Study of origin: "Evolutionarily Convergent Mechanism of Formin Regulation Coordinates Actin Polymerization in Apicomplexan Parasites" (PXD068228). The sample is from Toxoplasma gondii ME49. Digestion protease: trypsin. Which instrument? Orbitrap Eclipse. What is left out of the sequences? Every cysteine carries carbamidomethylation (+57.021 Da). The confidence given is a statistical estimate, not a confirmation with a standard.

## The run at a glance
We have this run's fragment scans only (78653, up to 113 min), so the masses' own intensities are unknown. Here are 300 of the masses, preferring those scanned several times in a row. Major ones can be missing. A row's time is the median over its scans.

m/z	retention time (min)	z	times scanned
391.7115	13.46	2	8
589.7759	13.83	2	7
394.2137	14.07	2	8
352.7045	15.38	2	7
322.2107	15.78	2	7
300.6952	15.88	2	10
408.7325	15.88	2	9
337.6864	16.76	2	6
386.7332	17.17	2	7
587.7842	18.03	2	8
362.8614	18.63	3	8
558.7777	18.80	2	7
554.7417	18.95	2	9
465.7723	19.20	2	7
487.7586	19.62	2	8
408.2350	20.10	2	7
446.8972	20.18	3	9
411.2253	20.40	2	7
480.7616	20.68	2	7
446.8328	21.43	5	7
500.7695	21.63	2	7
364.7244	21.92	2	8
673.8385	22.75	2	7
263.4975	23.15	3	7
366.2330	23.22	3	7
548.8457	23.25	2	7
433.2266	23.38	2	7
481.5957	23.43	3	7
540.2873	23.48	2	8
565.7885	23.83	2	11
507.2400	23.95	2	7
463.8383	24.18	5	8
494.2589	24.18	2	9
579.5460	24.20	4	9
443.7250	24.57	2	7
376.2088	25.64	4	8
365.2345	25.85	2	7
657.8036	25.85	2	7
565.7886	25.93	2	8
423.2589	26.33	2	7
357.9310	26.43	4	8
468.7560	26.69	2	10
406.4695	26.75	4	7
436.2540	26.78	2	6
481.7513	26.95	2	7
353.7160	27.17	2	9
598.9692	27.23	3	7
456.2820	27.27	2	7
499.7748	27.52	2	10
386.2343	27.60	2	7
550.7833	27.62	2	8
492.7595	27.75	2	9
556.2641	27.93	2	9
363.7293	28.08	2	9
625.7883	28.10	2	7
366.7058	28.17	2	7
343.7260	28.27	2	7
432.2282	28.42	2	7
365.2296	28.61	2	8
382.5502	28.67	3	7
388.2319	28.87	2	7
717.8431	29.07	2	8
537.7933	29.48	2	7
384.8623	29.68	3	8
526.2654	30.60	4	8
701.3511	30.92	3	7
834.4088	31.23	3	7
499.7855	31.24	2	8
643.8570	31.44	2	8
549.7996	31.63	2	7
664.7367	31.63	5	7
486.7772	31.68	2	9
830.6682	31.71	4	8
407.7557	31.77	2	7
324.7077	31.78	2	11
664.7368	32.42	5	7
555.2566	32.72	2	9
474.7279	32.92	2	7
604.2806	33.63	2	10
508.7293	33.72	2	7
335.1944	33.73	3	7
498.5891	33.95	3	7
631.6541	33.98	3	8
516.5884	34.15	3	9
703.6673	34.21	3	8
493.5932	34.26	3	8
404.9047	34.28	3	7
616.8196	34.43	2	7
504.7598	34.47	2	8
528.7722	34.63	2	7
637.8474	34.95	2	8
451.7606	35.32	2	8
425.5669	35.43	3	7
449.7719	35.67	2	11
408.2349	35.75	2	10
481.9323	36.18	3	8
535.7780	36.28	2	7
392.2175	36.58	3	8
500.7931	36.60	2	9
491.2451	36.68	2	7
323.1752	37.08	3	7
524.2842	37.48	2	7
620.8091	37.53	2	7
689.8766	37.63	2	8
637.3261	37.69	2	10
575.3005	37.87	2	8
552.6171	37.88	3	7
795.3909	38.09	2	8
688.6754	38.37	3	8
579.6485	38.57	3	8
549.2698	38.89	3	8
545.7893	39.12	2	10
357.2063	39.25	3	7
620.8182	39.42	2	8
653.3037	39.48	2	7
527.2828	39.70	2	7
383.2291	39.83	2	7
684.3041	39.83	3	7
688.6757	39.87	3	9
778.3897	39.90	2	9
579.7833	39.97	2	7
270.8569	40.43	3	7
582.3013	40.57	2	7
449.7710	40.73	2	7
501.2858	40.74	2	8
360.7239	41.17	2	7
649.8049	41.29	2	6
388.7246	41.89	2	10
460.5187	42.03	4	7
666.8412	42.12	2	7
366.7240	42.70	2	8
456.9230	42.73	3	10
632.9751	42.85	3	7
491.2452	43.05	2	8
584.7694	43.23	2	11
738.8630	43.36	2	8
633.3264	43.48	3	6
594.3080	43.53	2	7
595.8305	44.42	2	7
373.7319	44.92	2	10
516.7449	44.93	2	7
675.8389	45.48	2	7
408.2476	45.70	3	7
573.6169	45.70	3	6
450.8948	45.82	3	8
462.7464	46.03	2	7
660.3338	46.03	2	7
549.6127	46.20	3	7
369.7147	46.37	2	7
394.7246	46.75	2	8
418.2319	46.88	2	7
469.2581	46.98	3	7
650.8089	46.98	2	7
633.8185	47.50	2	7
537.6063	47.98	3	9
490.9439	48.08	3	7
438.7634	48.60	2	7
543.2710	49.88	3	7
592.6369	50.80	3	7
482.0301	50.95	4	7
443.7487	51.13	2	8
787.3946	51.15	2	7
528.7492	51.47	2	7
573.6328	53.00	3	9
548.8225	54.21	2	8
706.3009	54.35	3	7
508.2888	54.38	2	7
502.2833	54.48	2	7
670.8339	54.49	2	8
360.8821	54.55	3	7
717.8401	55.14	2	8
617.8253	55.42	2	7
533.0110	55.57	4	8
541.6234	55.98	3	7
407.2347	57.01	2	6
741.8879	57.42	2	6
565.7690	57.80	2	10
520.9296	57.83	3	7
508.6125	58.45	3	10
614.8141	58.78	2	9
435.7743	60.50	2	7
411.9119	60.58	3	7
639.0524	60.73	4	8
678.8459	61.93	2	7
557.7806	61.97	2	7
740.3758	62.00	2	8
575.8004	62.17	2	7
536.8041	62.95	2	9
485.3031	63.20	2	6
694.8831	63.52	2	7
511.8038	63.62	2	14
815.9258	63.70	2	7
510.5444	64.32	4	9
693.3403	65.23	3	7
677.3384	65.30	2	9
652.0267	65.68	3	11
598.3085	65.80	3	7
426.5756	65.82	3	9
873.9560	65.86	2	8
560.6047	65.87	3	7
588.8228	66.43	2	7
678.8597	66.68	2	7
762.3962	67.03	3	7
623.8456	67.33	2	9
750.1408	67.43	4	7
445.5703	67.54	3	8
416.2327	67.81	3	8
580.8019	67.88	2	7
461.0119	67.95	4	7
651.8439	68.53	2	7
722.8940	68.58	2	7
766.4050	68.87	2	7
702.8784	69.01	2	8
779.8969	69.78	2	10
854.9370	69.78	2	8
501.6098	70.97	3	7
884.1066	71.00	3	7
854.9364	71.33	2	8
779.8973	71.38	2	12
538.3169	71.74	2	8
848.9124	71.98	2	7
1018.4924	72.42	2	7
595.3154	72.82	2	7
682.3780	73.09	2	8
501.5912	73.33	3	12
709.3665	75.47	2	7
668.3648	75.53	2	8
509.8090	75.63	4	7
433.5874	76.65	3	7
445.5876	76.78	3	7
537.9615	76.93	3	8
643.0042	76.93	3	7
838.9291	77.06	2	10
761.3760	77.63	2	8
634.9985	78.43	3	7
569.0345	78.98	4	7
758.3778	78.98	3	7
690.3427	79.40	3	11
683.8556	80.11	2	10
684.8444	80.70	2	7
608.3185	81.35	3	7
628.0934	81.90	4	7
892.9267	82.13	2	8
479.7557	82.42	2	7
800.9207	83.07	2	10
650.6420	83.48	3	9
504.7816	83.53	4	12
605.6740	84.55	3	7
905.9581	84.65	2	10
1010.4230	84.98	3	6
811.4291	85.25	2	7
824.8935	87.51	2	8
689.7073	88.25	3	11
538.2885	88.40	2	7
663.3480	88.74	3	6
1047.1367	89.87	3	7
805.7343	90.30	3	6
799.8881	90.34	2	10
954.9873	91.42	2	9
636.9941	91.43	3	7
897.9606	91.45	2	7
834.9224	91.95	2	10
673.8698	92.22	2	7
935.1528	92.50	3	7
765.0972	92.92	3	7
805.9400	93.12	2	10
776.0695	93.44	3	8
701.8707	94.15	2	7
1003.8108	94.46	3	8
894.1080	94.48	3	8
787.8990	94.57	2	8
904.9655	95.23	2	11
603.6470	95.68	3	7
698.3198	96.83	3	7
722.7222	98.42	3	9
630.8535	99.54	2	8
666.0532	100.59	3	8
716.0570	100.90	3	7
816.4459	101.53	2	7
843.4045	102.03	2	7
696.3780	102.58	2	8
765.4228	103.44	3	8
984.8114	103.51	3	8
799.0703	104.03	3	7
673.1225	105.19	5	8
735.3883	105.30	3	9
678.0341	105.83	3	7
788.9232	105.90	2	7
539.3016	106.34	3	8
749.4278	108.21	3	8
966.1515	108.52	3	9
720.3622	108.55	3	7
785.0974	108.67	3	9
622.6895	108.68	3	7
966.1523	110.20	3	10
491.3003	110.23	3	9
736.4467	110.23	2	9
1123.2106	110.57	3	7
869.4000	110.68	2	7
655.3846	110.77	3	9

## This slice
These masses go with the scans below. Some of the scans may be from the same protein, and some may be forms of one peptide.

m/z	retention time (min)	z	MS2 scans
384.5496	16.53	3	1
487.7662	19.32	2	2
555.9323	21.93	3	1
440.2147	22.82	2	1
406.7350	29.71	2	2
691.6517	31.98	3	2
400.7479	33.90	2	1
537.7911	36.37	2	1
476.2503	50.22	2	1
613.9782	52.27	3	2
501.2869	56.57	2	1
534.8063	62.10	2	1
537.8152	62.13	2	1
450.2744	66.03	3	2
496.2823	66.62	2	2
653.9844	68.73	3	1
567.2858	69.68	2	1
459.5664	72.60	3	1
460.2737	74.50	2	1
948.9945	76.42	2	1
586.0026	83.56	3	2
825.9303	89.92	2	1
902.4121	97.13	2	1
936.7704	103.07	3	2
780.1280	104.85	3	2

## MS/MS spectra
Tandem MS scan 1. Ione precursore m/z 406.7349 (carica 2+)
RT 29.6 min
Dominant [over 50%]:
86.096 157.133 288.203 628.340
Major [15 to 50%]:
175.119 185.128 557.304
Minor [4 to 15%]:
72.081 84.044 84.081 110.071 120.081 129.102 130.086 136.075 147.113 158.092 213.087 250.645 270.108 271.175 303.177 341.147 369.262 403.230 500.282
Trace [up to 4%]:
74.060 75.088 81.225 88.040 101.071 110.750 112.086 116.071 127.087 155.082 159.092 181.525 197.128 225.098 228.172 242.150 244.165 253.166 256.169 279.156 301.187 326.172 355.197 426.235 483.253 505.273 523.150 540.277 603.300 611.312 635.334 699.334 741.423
Potential peptides:
1. ALAGPDLR | 99%
Protein: Arginyl-tRNA synthetase (TGME49_270690, S8GIW4)
Annotation: a2 at 157.133, y6 at 628.340, y2 at 288.203, L/I immonium at 86.096, b2 at 185.128, y5 at 557.304, y1 at 175.119, y4^2 at 250.645, y4 at 500.282, y3 at 403.230, PD internal at 213.087, y2-NH3 at 271.175, y1-NH3 at 158.092, GPD internal at 270.108, AGPD internal at 341.147, y7 at 741.423, y6-NH3 at 611.312, y4-NH3 at 483.253, y5^2 at 279.156, y5-NH3 at 540.277, PDL internal at 326.172, R-NH3 immonium at 112.086, GP-CO internal at 127.087, GP internal at 155.082, D immonium at 88.040, LAG internal at 242.150, a3 at 228.172

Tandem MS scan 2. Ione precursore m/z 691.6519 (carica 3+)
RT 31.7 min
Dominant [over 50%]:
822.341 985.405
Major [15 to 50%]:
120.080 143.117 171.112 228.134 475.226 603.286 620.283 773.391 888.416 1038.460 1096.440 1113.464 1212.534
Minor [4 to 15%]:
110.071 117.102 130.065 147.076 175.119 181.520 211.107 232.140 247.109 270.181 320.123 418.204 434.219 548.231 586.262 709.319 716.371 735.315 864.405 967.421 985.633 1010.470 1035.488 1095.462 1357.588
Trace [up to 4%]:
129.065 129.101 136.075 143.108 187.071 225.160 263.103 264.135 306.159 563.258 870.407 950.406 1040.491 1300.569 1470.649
Potential peptides:
1. SSPTHAGASGGGAFDGLQGGEGR | 99%
Protein: Arginyl-tRNA synthetase (TGME49_270690, S8GIW4)
Annotation: y5 at 475.226, b7-H2O at 620.283, y6 at 603.286, y8 at 773.391, y9 at 888.416, F immonium at 120.080, b13 at 1038.460, y6-NH3 at 586.262, b12 at 967.421, y10 at 1035.488, y1 at 175.119, y2 at 232.140, b16 at 1357.588, a13 at 1010.470, FDG internal at 320.123, y4 at 418.204, b8 at 709.319, H immonium at 110.071, y7 at 716.371, a2 at 147.076, b17 at 1470.649, b15 at 1300.569, y9-H2O at 870.407, b6-H2O at 563.258
Probably co-isolated: AVVQYSDGEQMR/2 at m/z 691.82, with b2 at 171.112, b3 at 270.181, y2 at 306.159, y3 at 434.219, y7 at 822.341, y8 at 985.405, y9 at 1113.464, y10 at 1212.534

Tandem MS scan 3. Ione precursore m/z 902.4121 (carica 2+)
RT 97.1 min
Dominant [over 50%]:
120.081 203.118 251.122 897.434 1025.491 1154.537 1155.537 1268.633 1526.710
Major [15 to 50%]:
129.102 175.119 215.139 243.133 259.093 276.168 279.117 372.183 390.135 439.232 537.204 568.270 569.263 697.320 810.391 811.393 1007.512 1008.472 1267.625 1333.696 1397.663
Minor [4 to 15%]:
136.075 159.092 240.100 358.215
Potential peptides:
1. FMEELEQSLEEYTR | 99%
Protein: Arginyl-tRNA synthetase (TGME49_270690, S8GIW4)
Annotation: y9 13C at 1155.537, a2 at 251.122, y9 at 1154.537, y8 at 1025.491, y7 at 897.434, F immonium at 120.081, b2 at 279.117, y5 at 697.320, y10 at 1267.625, y1 at 175.119, y4 at 568.270, y3 at 439.232, y2 at 276.168, y8-NH3 at 1008.472, EE internal at 259.093, EL-CO internal at 215.139, EL internal at 243.133, b4 at 537.204, y9-NH3^2 at 569.263, y6 at 810.391, MEE internal at 390.135, Y immonium at 136.075

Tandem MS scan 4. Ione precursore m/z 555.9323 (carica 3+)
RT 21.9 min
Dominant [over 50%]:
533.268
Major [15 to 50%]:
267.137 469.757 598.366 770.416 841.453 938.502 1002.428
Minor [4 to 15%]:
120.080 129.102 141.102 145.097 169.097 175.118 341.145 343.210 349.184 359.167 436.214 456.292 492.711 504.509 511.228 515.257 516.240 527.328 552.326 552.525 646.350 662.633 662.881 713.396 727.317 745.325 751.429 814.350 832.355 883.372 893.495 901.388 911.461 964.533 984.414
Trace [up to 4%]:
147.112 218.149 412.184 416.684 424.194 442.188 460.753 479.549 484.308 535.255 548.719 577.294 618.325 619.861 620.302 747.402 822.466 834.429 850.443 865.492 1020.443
Potential peptides:
1. ASQHSSFSSTLPSSSR | 99%
Protein: Arginyl-tRNA synthetase (TGME49_270690, S8GIW4)
Annotation: y5 at 533.268, y5^2 at 267.137, b10-H2O at 1002.428, y4 at 436.214, y6 at 646.350, b8-H2O at 814.350, F immonium at 120.080, b7 at 745.325, y1 at 175.118, b8 at 832.355, y5-NH3 at 516.240, b7-H2O at 727.317, y5-H2O at 515.257, b5 at 511.228, b9-H2O at 901.388, y3 at 349.184, y8 at 834.429, b8^2 at 416.684, b4 at 424.194, y7 at 747.402, b10 at 1020.443

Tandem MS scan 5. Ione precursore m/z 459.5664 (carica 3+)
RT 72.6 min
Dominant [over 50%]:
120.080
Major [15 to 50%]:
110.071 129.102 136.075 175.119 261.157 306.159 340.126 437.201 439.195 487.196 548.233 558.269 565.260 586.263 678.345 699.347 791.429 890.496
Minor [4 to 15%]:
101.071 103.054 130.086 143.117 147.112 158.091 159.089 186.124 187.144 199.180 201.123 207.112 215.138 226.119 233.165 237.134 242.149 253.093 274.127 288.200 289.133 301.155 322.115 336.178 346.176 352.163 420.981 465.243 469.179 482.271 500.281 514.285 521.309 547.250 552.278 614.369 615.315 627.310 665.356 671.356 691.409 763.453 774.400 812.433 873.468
Potential peptides:
1. FSDHVLLQMMR | 99%
Protein: Arginyl-tRNA synthetase (TGME49_270690, S8GIW4)
Annotation: F immonium at 120.080, y4 at 565.260, y6 at 791.429, y3 at 437.201, b5 at 586.263, y5 at 678.345, y1 at 175.119, b6 at 699.347, SDH internal at 340.126, y4-NH3 at 548.233, H immonium at 110.071, y7 at 890.496, b4 at 487.196, a5 at 558.269, y2 at 306.159, SDHV internal at 439.195, SDH-H2O internal at 322.115, y2-NH3 at 289.133, LQ internal at 242.149, DH internal at 253.093, y6-NH3 at 774.400, DHV internal at 352.163, y1-NH3 at 158.091, a6 at 671.356, b7 at 812.433, HV internal at 237.134, Q immonium at 101.071, y7-NH3 at 873.468, y4-H2O at 547.250, y10^2 at 615.315, a2 at 207.112, y8^2 at 514.285, b4-H2O at 469.179

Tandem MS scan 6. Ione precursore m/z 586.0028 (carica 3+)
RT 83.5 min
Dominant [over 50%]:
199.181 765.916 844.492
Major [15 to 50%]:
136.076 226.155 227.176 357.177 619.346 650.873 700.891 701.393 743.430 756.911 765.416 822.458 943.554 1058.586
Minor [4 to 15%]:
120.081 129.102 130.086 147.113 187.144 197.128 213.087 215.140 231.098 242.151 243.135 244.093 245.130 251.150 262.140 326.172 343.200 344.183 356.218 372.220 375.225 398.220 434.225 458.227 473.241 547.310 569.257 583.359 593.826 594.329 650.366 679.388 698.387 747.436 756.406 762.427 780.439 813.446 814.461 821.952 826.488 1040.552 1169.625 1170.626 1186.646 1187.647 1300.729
Potential peptides:
1. LLETLQDVPKPFLDK | 99%
Protein: Arginyl-tRNA synthetase (TGME49_270690, S8GIW4)
Annotation: a2 at 199.181, y7 at 844.492, y5 at 619.346, b2 at 227.176, y9 at 1058.586, y13^2 at 765.416, y8 at 943.554, y12^2 13C at 701.393, y11^2 13C at 650.873, y12^2 at 700.891, PK internal at 226.155, LQD internal at 357.177, TL-CO internal at 187.144, y10-NH3 13C at 1170.626, LET-H2O internal at 326.172, y10 13C at 1187.647, y10-NH3 at 1169.625, y2 at 262.140, y11^2 at 650.366, y10 at 1186.646, y1 at 147.113, PKPFL internal at 583.359, ET-H2O internal at 213.087, y1-H2O at 129.102, QD internal at 244.093, LET internal at 344.183, LQ internal at 242.151, LE internal at 243.135, y13-H2O^2 at 756.406, PKPFLD internal at 698.387, TL internal at 215.140, ET internal at 231.098, y10^2 13C at 594.329, TLQD internal at 458.227, PFLD internal at 473.241, y10^2 at 593.826, y3 at 375.225, y1-NH3 at 130.086, F immonium at 120.081, TLQ internal at 343.200, y6 at 747.436, y7-H2O at 826.488, VP internal at 197.128, b3 at 356.218, y14^2 at 821.952, PF internal at 245.130

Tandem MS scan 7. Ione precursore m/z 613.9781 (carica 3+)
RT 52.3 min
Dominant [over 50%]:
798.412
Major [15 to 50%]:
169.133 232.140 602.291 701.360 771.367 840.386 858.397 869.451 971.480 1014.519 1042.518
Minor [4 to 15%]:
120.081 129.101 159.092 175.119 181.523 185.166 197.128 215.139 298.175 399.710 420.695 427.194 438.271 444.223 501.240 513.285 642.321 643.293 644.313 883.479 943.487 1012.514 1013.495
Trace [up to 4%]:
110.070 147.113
Potential peptides:
1. RQDLEESLAPVTGPDGR | 99%
Protein: Arginyl-tRNA synthetase (TGME49_270690, S8GIW4)
Annotation: y8 at 798.412, b7 at 858.397, y6 at 602.291, b9 at 1042.518, b7-H2O at 840.386, a9 at 1014.519, b6 at 771.367, y2 at 232.140, b8 at 971.480, y7 at 701.360, y9 at 869.451, PV-CO internal at 169.133, y5 at 501.240, b5 at 642.321, y8^2 at 399.710, a8 at 943.487, b7-H2O^2 at 420.695, y1 at 175.119, PV internal at 197.128, PVT internal at 298.175, y4-NH3 at 427.194, y4 at 444.223

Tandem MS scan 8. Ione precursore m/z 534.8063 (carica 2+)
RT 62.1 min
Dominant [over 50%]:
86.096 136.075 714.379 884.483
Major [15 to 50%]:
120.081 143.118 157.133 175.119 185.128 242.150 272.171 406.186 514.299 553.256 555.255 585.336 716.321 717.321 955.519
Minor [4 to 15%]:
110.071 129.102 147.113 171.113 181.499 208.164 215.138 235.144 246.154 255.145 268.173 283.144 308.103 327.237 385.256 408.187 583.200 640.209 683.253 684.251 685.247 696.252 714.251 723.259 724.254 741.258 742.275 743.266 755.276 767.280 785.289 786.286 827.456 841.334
Potential peptides:
1. LAGLEAEIPR | 99%
Protein: Arginyl-tRNA synthetase (TGME49_270690, S8GIW4)
Annotation: y8 at 884.483, L/I immonium at 86.096, y6 at 714.379, y5 at 585.336, a2 at 157.133, y9 at 955.519, b3 at 242.150, b2 at 185.128, GL-CO internal at 143.118, y1 at 175.119, y2 at 272.171, y4 at 514.299, y3 at 385.256, GL internal at 171.113, y2-NH3 at 255.145, y7 at 827.456

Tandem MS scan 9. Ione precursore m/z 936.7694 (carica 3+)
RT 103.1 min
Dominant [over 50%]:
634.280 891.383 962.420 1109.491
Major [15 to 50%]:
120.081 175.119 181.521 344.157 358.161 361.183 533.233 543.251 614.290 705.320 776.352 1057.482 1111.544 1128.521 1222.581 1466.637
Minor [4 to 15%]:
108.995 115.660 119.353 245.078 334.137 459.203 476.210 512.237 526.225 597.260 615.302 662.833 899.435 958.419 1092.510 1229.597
Potential peptides:
1. SAANAQASEQVATLDELFADAATGDGER | 99%
Protein: Arginyl-tRNA synthetase (TGME49_270690, S8GIW4)
Annotation: y11 at 1109.491, y10 at 962.420, y9 at 891.383, y6 at 634.280, y7 at 705.320, y8 at 776.352, y3 at 361.183, y5 at 533.233, F immonium at 120.081, b12 at 1128.521, y14 at 1466.637, y12 at 1222.581, b11 at 1057.482, y1 at 175.119, b7 at 614.290, LDE internal at 358.161, b4 at 344.157, b6 at 543.251, DE internal at 245.078, y4 at 476.210, b7-NH3 at 597.260, b10 at 958.419, b13 at 1229.597, b6-NH3 at 526.225, FAD internal at 334.137

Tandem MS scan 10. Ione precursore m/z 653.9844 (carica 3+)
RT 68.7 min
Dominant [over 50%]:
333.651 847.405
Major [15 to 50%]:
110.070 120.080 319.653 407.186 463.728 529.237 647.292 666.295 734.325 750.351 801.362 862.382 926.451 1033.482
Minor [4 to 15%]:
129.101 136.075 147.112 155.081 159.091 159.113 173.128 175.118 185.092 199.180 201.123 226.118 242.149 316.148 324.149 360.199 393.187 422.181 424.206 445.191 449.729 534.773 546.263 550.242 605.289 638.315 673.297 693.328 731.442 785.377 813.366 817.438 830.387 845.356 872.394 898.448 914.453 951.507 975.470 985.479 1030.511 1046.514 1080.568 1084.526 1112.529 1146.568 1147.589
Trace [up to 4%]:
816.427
Potential peptides:
1. ISDLEDQLALQSPQSCR | 99%
Protein: Arginyl-tRNA synthetase (TGME49_270690, S8GIW4)
Annotation: y5 at 647.292, y6 at 734.325, y7 at 862.382, b7 at 801.362, y8 at 975.470, y1 at 175.118, y9 at 1046.514, y5^2 at 324.149, y12-NH3^2 at 693.328, y7-NH3 at 845.356, b9 at 985.479, y3 at 422.181, b10-H2O at 1080.568, b8 at 914.453, b2 at 201.123, b6 at 673.297, y4 at 550.242, a2 at 173.128, b3 at 316.148, SDLE internal at 445.191

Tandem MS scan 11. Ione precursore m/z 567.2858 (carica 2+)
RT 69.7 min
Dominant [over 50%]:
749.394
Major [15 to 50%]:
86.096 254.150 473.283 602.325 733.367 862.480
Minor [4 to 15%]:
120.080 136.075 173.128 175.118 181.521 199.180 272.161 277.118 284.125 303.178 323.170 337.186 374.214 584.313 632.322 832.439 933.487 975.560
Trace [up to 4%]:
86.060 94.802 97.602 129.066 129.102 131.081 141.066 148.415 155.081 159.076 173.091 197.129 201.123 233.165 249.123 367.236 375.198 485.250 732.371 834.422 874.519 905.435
Potential peptides:
1. EATVTFYFR | 99%
Protein: Arginyl-tRNA synthetase (TGME49_270690, S8GIW4)
Annotation: y5 at 733.367, y1 at 175.118, y4 at 632.322, y6 at 832.439, y7 at 933.487, F immonium at 120.080, b3-H2O at 284.125, Y immonium at 136.075, a2 at 173.091, y3 at 485.250
Probably co-isolated: GTLLFEVAQR/2 at m/z 567.32, with b2 at 159.076, b3 at 272.161, y2 at 303.178, y3 at 374.214, y4 at 473.283, y5 at 602.325, y6 at 749.394, y7 at 862.480, y8 at 975.560

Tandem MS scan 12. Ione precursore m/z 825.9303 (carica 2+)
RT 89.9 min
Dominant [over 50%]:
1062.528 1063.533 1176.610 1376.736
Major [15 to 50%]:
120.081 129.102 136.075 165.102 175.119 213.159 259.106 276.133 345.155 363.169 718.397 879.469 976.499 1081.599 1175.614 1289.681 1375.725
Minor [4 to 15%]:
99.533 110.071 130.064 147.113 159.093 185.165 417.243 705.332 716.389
Potential peptides:
1. FQSLLSEQMGILER | 99%
Protein: Arginyl-tRNA synthetase (TGME49_270690, S8GIW4)
Annotation: y9 13C at 1063.533, y9 at 1062.528, F immonium at 120.081, b3-H2O at 345.155, y12 at 1375.725, b2 at 276.133, y10 at 1175.614, y1 at 175.119, b3 at 363.169, b2-NH3 at 259.106, y6 at 718.397, y3 at 417.243

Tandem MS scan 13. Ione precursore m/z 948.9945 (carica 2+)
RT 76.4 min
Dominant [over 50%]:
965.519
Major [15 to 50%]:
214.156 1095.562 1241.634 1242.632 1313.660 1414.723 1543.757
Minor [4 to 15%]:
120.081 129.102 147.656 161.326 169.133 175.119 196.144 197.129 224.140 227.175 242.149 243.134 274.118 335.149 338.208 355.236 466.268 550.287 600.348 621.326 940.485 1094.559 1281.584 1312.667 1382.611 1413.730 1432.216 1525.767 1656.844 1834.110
Potential peptides:
1. QLLETAFEPGPNPQLSR | 99%
Protein: Arginyl-tRNA synthetase (TGME49_270690, S8GIW4)
Annotation: y9 at 965.519, y11 at 1241.634, y12 13C at 1313.660, a2 at 214.156, y13 at 1413.730, y10 at 1094.559, y5 at 600.348, y12 at 1312.667, b2 at 242.149, y11^2 at 621.326, precursor-NH3^2 at 940.485, b3 at 355.236, LE internal at 243.134, b4-H2O at 466.268, b3-NH3 at 338.208, LL internal at 227.175, b2-H2O at 224.140, y1 at 175.119, F immonium at 120.081

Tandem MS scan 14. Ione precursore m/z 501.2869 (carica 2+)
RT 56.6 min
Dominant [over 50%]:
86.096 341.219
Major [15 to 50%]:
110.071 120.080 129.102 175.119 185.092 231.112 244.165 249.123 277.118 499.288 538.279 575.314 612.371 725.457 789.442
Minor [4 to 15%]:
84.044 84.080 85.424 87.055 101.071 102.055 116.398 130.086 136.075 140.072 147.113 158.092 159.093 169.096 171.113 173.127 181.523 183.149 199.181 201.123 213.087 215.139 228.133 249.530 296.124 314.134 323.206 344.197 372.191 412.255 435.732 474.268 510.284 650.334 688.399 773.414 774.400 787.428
Potential peptides:
1. EFILSAPPK | 99%
Protein: Arginyl-tRNA synthetase (TGME49_270690, S8GIW4)
Annotation: L/I immonium at 86.096, y3 at 341.219, y6 at 612.371, y5 at 499.288, F immonium at 120.080, a2 at 249.123, y2 at 244.165, y1-H2O at 129.102, y7 at 725.457, b2 at 277.118, y4 at 412.255, K-NH3 immonium at 84.080, b3-H2O at 372.191, a1 at 102.055, E-H2O immonium at 84.044, y1 at 147.113, y1-NH3 at 130.086, LS internal at 201.123, AP internal at 169.096, LS-CO internal at 173.127, y3-H2O at 323.206

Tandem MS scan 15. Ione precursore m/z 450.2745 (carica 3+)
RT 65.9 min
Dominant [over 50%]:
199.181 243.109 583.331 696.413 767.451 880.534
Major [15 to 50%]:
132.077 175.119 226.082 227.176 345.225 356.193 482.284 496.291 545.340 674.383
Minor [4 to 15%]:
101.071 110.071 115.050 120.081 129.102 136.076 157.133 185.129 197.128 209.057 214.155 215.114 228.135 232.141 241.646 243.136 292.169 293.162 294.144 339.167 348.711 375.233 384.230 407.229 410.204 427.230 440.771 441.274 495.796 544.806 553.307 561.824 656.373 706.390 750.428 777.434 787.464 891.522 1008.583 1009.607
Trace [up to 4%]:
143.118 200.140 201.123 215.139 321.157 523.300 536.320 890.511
Potential peptides:
1. LLNQLALTHLGR | 99%
Protein: Arginyl-tRNA synthetase (TGME49_270690, S8GIW4)
Annotation: a2 at 199.181, y7 at 767.451, y5 at 583.331, y8 at 880.534, NQ internal at 243.109, y6 at 696.413, y4 at 482.284, LNQ internal at 356.193, b2 at 227.176, y3 at 345.225, y1 at 175.119, y9-NH3^2 at 496.291, y2 at 232.141, H immonium at 110.071, y7^2 at 384.230, y5^2 at 292.169, y6^2 at 348.711, y4^2 at 241.646, LN internal at 228.135, y9-H2O^2 at 495.796, NQLA internal at 427.230, LA-CO internal at 157.133, LA internal at 185.129, Q immonium at 101.071, LT-H2O internal at 197.128, y10-NH3^2 at 553.307, y7-NH3 at 750.428, y2-NH3 at 215.114, y10^2 at 561.824, y8^2 at 440.771, LN-CO internal at 200.140, LT internal at 215.139

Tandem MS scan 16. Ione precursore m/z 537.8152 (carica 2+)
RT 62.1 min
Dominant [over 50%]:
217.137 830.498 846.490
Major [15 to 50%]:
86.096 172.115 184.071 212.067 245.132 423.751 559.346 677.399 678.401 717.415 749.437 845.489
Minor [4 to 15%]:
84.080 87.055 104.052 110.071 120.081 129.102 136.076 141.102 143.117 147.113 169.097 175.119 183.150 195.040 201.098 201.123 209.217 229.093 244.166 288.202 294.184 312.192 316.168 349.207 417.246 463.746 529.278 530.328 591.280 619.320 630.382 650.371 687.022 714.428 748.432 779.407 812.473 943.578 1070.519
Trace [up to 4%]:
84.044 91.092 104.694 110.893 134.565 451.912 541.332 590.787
Potential peptides:
1. MLLSAPLTTK | 99%
Protein: Arginyl-tRNA synthetase (TGME49_270690, S8GIW4)
Annotation: a2 at 217.137, y8 at 830.498, y7 at 717.415, L/I immonium at 86.096, b2 at 245.132, y5 at 559.346, M immonium at 104.052, y9 at 943.578, y6 at 630.382, y3 at 349.207, PLT internal at 312.192, K-NH3 immonium at 84.080, y1-H2O at 129.102, y1 at 147.113, PLT-H2O internal at 294.184, y5-H2O at 541.332
Probably co-isolated: NNPAFLELR/2 at m/z 537.29, with y1 at 175.119, b2 at 229.093, y2 at 288.202, y3 at 417.246, y4 at 530.328, y5 at 677.399, y6 at 748.432, y7 at 845.489

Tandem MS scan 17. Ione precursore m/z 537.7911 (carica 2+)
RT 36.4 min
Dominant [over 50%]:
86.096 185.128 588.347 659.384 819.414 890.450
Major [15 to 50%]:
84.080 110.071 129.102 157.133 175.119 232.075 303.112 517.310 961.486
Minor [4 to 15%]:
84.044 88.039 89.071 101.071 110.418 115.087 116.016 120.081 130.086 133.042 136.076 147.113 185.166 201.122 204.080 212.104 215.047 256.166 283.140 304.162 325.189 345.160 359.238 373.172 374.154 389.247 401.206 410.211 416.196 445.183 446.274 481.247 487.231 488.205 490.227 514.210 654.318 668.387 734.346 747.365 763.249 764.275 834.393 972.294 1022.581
Potential peptides:
1. LAACAAASALR | 99%
Protein: Arginyl-tRNA synthetase (TGME49_270690, S8GIW4)
Annotation: y7 at 659.384, y9 at 890.450, L/I immonium at 86.096, y8 at 819.414, y6 at 588.347, b2 at 185.128, y10 at 961.486, y5 at 517.310, a2 at 157.133, y1 at 175.119, AAC internal at 303.112, AC internal at 232.075, b3 at 256.166, y4 at 446.274, y8^2 at 410.211, AC-CO internal at 204.080, C(cam) immonium at 133.042, b4 at 416.196, y3 at 359.238, b5 at 487.231, y8-H2O^2 at 401.206, y10^2 at 481.247

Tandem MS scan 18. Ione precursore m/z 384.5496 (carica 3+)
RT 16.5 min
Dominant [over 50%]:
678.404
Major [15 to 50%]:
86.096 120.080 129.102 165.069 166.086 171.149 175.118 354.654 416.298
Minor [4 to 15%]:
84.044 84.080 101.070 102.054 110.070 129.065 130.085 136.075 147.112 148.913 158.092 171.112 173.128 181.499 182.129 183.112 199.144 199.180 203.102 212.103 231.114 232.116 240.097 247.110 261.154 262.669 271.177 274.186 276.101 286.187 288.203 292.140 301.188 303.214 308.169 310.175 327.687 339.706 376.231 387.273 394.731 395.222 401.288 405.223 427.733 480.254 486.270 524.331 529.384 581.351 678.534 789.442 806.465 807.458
Potential peptides:
1. VVM(+15.99)QPGHIVR | 99%
Protein: Arginyl-tRNA synthetase (TGME49_270690, S8GIW4)
Annotation: y6 at 678.404, y1 at 175.118, a2 at 171.149, L/I immonium at 86.096, y5 at 581.351, Q-NH3 immonium at 84.044, H immonium at 110.070, y7 at 806.465, y6^2 at 339.706, y7-NH3^2 at 395.222, y4^2 at 262.669, Q immonium at 101.070, y7-NH3 at 789.442, y3 at 387.273, y2 at 274.186, M(+15.99)Q internal at 276.101, VM(+15.99) internal at 247.110, PGH internal at 292.140, PGHI internal at 405.223, y1-NH3 at 158.092, y4 at 524.331, b2 at 199.144

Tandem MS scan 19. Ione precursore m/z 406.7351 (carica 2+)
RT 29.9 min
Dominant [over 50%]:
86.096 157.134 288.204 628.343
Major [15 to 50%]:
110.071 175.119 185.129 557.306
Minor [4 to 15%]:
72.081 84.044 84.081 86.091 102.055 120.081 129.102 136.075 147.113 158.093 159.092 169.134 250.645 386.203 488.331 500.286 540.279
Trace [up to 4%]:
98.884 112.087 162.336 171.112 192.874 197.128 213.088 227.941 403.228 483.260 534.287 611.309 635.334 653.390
The same precursor as scan 1 and at about the same time. The peaks in common include scan 1's b2, y1, y2, y3, y4, y4^2, y5 and y6.
Potential peptides:
1. ALAGPDLR | 99%
Protein: Arginyl-tRNA synthetase (TGME49_270690, S8GIW4)
Annotation: y6 at 628.343, a2 at 157.134, L/I immonium at 86.096, y2 at 288.204, y5 at 557.306, b2 at 185.129, y1 at 175.119, y4^2 at 250.645, y4 at 500.286, y3-NH3 at 386.203, y5-NH3 at 540.279, y1-NH3 at 158.093, R-NH3 immonium at 112.087, y4-NH3 at 483.260, y3 at 403.228, PD internal at 213.088

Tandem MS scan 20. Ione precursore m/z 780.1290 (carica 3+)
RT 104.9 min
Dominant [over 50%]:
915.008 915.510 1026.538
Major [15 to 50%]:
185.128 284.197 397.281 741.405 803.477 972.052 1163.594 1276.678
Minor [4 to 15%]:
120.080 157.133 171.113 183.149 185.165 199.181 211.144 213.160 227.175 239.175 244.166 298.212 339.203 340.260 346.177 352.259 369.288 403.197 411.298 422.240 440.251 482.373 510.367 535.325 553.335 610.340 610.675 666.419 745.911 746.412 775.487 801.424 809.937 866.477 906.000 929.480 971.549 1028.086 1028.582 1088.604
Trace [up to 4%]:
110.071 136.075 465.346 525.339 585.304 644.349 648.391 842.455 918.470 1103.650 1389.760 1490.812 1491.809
Potential peptides:
1. LAVLLPLQTIIHPSTPPPAGFR | 99%
Protein: Arginyl-tRNA synthetase (TGME49_270690, S8GIW4)
Annotation: y17^2 13C at 915.510, y17^2 at 915.008, y10 at 1026.538, b3 at 284.197, y11 at 1163.594, b4 at 397.281, y18^2 13C at 972.052, b2 at 185.128, y7 at 741.405, y12 at 1276.678, y18^2 at 971.549, y19^2 13C at 1028.582, PLQ internal at 339.203, PLQTII internal at 666.419, PLQTI internal at 553.335, a4 at 369.288, F immonium at 120.080, PLQT internal at 440.251, VL internal at 213.160, y19^2 at 1028.086, LL internal at 227.175, LP-CO internal at 183.149, y15^2 at 809.937, y9 at 929.480, a2 at 157.133, y16^2 at 866.477, y15-NH3^2 at 801.424, a5 at 482.373, y17-H2O^2 at 906.000, b5 at 510.367, y14^2 13C at 746.412, AV internal at 171.113, y14^2 at 745.911, VL-CO internal at 185.165, LP internal at 211.144, LL-CO internal at 199.181, H immonium at 110.071, y13 at 1389.760, y14 13C at 1491.809, y14 at 1490.812, y8 at 842.455, y6 at 644.349

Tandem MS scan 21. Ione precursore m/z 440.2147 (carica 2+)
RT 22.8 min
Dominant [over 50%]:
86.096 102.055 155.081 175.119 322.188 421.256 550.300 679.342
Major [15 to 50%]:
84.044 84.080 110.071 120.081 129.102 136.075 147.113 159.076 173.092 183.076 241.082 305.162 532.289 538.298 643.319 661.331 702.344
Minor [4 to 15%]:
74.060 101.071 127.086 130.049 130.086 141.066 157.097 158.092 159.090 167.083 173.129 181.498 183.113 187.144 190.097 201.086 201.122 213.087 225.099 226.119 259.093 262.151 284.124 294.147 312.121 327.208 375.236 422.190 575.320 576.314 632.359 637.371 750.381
Potential peptides:
1. EAEEVFR | 99%
Protein: Arginyl-tRNA synthetase (TGME49_270690, S8GIW4)
Annotation: y2 at 322.188, y4 at 550.300, a1 at 102.055, y3 at 421.256, y1 at 175.119, y5 at 679.342, E-H2O immonium at 84.044, b2-H2O at 183.076, a2 at 173.092, F immonium at 120.081, y5-H2O at 661.331, EE-H2O internal at 241.082, y2-NH3 at 305.162, y4-H2O at 532.289, y6 at 750.381, b2 at 201.086, y1-NH3 at 158.092, EE internal at 259.093, b3-H2O at 312.121

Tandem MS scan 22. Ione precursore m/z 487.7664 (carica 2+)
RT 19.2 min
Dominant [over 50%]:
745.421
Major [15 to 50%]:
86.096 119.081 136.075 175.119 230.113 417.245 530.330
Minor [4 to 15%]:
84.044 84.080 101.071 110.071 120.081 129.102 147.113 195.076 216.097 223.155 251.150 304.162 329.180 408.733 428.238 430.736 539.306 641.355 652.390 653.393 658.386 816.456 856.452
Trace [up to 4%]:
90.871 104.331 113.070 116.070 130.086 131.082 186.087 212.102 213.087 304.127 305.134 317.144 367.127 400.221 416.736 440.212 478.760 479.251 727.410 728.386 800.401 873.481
Potential peptides:
1. TQSQLLER | 99%
Protein: Arginyl-tRNA synthetase (TGME49_270690, S8GIW4)
Annotation: y6 at 745.421, y1 at 175.119, b2 at 230.113, y3 at 417.245, y4 at 530.330, L/I immonium at 86.096, y7-NH3 at 856.452, y5 at 658.386, y7-H2O^2 at 428.238, QS internal at 216.097, SQL internal at 329.180, y5-NH3 at 641.355, E-H2O immonium at 84.044, y2 at 304.162, Q immonium at 101.071, y6-H2O at 727.410, precursor-H2O^2 at 478.760, precursor-NH3^2 at 479.251, y7 at 873.481, b2-H2O at 212.102, y6-NH3 at 728.386, b2-NH3 at 213.087, b3 at 317.144, y3-NH3 at 400.221

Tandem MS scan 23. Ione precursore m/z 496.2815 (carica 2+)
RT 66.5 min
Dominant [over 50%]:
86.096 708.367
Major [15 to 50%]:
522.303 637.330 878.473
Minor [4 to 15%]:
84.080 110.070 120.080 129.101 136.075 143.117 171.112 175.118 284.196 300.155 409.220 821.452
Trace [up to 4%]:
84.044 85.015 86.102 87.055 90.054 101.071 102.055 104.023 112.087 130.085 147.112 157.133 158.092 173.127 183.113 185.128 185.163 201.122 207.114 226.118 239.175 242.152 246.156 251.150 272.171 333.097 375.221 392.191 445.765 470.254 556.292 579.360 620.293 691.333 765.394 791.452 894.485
Potential peptides:
1. LGIADIYAR | 99%
Protein: Arginyl-tRNA synthetase (TGME49_270690, S8GIW4)
Annotation: L/I immonium at 86.096, y6 at 708.367, y8 at 878.473, y5 at 637.330, y4 at 522.303, y7 at 821.452, y1 at 175.118, b2 at 171.112, y3 at 409.220, a2 at 143.117, b3 at 284.196, IAD internal at 300.155, Y immonium at 136.075, y3-NH3 at 392.191, IA-CO internal at 157.133, y1-NH3 at 158.092, IA internal at 185.128, GIA internal at 242.152, y2 at 246.156, R-NH3 immonium at 112.087

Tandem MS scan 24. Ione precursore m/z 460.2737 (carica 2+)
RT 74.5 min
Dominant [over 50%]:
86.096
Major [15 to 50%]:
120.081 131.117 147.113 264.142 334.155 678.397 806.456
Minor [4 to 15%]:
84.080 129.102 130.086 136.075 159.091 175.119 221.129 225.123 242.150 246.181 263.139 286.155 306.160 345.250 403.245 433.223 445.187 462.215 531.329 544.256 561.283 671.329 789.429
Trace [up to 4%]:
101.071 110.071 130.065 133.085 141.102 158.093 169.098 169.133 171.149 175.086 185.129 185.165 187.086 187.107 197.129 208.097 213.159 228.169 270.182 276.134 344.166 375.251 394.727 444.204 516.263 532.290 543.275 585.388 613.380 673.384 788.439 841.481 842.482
Potential peptides:
1. IQFWVVK | 99%
Protein: Arginyl-tRNA synthetase (TGME49_270690, S8GIW4)
Annotation: L/I immonium at 86.096, FW internal at 334.155, y5 at 678.397, y6 at 806.456, y1 at 147.113, F immonium at 120.081, y2 at 246.181, y6-NH3 at 789.429, FWV internal at 433.223, y3 at 345.250, y1-H2O at 129.102, b2 at 242.150, W immonium at 159.091, y4 at 531.329, QFW internal at 462.215, y1-NH3 at 130.086, K-NH3 immonium at 84.080, b2-NH3 at 225.123, QFWV internal at 561.283, WV internal at 286.155, FW-CO internal at 306.160, QF internal at 276.134, Q immonium at 101.071, FWVV internal at 532.290, y2-H2O at 228.169

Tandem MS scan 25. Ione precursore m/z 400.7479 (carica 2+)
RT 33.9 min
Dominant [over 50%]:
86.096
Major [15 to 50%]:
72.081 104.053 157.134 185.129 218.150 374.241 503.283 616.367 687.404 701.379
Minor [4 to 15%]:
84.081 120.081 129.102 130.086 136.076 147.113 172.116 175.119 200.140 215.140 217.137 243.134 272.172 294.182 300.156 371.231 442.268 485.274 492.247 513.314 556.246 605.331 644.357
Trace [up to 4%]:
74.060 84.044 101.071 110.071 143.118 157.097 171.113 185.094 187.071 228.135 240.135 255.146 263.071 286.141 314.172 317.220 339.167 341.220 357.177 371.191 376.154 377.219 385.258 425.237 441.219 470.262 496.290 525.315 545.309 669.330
Potential peptides:
1. LALEGVAK | 99%
Protein: Arginyl-tRNA synthetase (TGME49_270690, S8GIW4)
Annotation: L/I immonium at 86.096, a2 at 157.134, y6 at 616.367, y7 at 687.404, b2 at 185.129, y2 at 218.150, V immonium at 72.081, y5 at 503.283, y4 at 374.241, y1-H2O at 129.102, y1 at 147.113, K-NH3 immonium at 84.081, LEG internal at 300.156, LE internal at 243.134, y1-NH3 at 130.086, y2-H2O at 200.140, y5-H2O at 485.274, LE-CO internal at 215.140, EGVA internal at 357.177, y3 at 317.220, EGV internal at 286.141, ALEG internal at 371.191, GVA internal at 228.135, GV internal at 157.097, VA-CO internal at 143.118, EG internal at 187.071, VA internal at 171.113, E-H2O immonium at 84.044, ALE internal at 314.172

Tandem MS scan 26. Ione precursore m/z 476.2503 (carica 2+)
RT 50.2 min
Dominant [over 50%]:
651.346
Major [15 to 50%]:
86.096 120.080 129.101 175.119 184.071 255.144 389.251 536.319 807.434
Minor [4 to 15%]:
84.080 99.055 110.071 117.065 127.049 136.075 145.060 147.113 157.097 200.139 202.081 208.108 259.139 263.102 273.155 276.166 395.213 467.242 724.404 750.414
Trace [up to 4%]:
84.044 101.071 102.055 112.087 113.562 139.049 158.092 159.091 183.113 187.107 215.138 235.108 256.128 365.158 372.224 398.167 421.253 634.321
Potential peptides:
1. GSGVDFLTR | 99%
Protein: Arginyl-tRNA synthetase (TGME49_270690, S8GIW4)
Annotation: y5 at 651.346, y4 at 536.319, y7 at 807.434, GV-CO internal at 129.101, F immonium at 120.080, y3 at 389.251, L/I immonium at 86.096, b3-H2O at 184.071, y1 at 175.119, y2 at 276.166, y6 at 750.414, b2 at 145.060, a2 at 117.065, precursor-H2O^2 at 467.242, b2-H2O at 127.049, y2-NH3 at 259.139, GV internal at 157.097, b3 at 202.081, y7-H2O^2 at 395.213, DF internal at 263.102, y5-NH3 at 634.321, y1-NH3 at 158.092, DF-CO internal at 235.108, y3-NH3 at 372.224, b5-H2O at 398.167, R-NH3 immonium at 112.087, LT internal at 215.138

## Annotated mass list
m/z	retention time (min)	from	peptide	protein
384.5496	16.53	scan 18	VVM(+15.99)QPGHIVR	Arginyl-tRNA synthetase (S8GIW4)
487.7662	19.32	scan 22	TQSQLLER	Arginyl-tRNA synthetase (S8GIW4)
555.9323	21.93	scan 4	ASQHSSFSSTLPSSSR	Arginyl-tRNA synthetase (S8GIW4)
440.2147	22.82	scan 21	EAEEVFR	Arginyl-tRNA synthetase (S8GIW4)
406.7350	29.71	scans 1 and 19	ALAGPDLR	Arginyl-tRNA synthetase (S8GIW4)
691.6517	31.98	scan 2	SSPTHAGASGGGAFDGLQGGEGR	Arginyl-tRNA synthetase (S8GIW4)
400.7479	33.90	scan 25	LALEGVAK	Arginyl-tRNA synthetase (S8GIW4)
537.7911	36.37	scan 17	LAACAAASALR	Arginyl-tRNA synthetase (S8GIW4)
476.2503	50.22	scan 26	GSGVDFLTR	Arginyl-tRNA synthetase (S8GIW4)
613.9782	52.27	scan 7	RQDLEESLAPVTGPDGR	Arginyl-tRNA synthetase (S8GIW4)
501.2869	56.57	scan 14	EFILSAPPK	Arginyl-tRNA synthetase (S8GIW4)
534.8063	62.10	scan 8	LAGLEAEIPR	Arginyl-tRNA synthetase (S8GIW4)
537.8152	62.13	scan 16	MLLSAPLTTK	Arginyl-tRNA synthetase (S8GIW4)
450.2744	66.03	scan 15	LLNQLALTHLGR	Arginyl-tRNA synthetase (S8GIW4)
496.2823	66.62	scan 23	LGIADIYAR	Arginyl-tRNA synthetase (S8GIW4)
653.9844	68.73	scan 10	ISDLEDQLALQSPQSCR	Arginyl-tRNA synthetase (S8GIW4)
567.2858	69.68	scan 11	EATVTFYFR	Arginyl-tRNA synthetase (S8GIW4)
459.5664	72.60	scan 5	FSDHVLLQMMR	Arginyl-tRNA synthetase (S8GIW4)
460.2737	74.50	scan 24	IQFWVVK	Arginyl-tRNA synthetase (S8GIW4)
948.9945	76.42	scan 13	QLLETAFEPGPNPQLSR	Arginyl-tRNA synthetase (S8GIW4)
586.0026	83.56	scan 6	LLETLQDVPKPFLDK	Arginyl-tRNA synthetase (S8GIW4)
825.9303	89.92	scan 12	FQSLLSEQMGILER	Arginyl-tRNA synthetase (S8GIW4)
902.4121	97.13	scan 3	FMEELEQSLEEYTR	Arginyl-tRNA synthetase (S8GIW4)
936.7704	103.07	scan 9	SAANAQASEQVATLDELFADAATGDGER	Arginyl-tRNA synthetase (S8GIW4)
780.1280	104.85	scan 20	LAVLLPLQTIIHPSTPPPAGFR	Arginyl-tRNA synthetase (S8GIW4)

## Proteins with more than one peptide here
- Scans 1, 2, 3, 4, 5, 6, 7, 8, 9, 10, 11, 12, 13, 14, 15, 16, 17, 18, 19, 20, 21, 22, 23, 24, 25 and 26: 25 peptides of Arginyl-tRNA synthetase (TGME49_270690, S8GIW4). These scans cover residues 25-40, 62-76, 109-118, 267-275, 304-311, 365-381, 400-413, 426-442, 514-547, 591-599, 618-639, 675-697, 710-745, 770-781, 796-806, 839-849, 881-894, 958-966, 984-1000, 1085-1092 and 1100-1108 of its 1174 residues.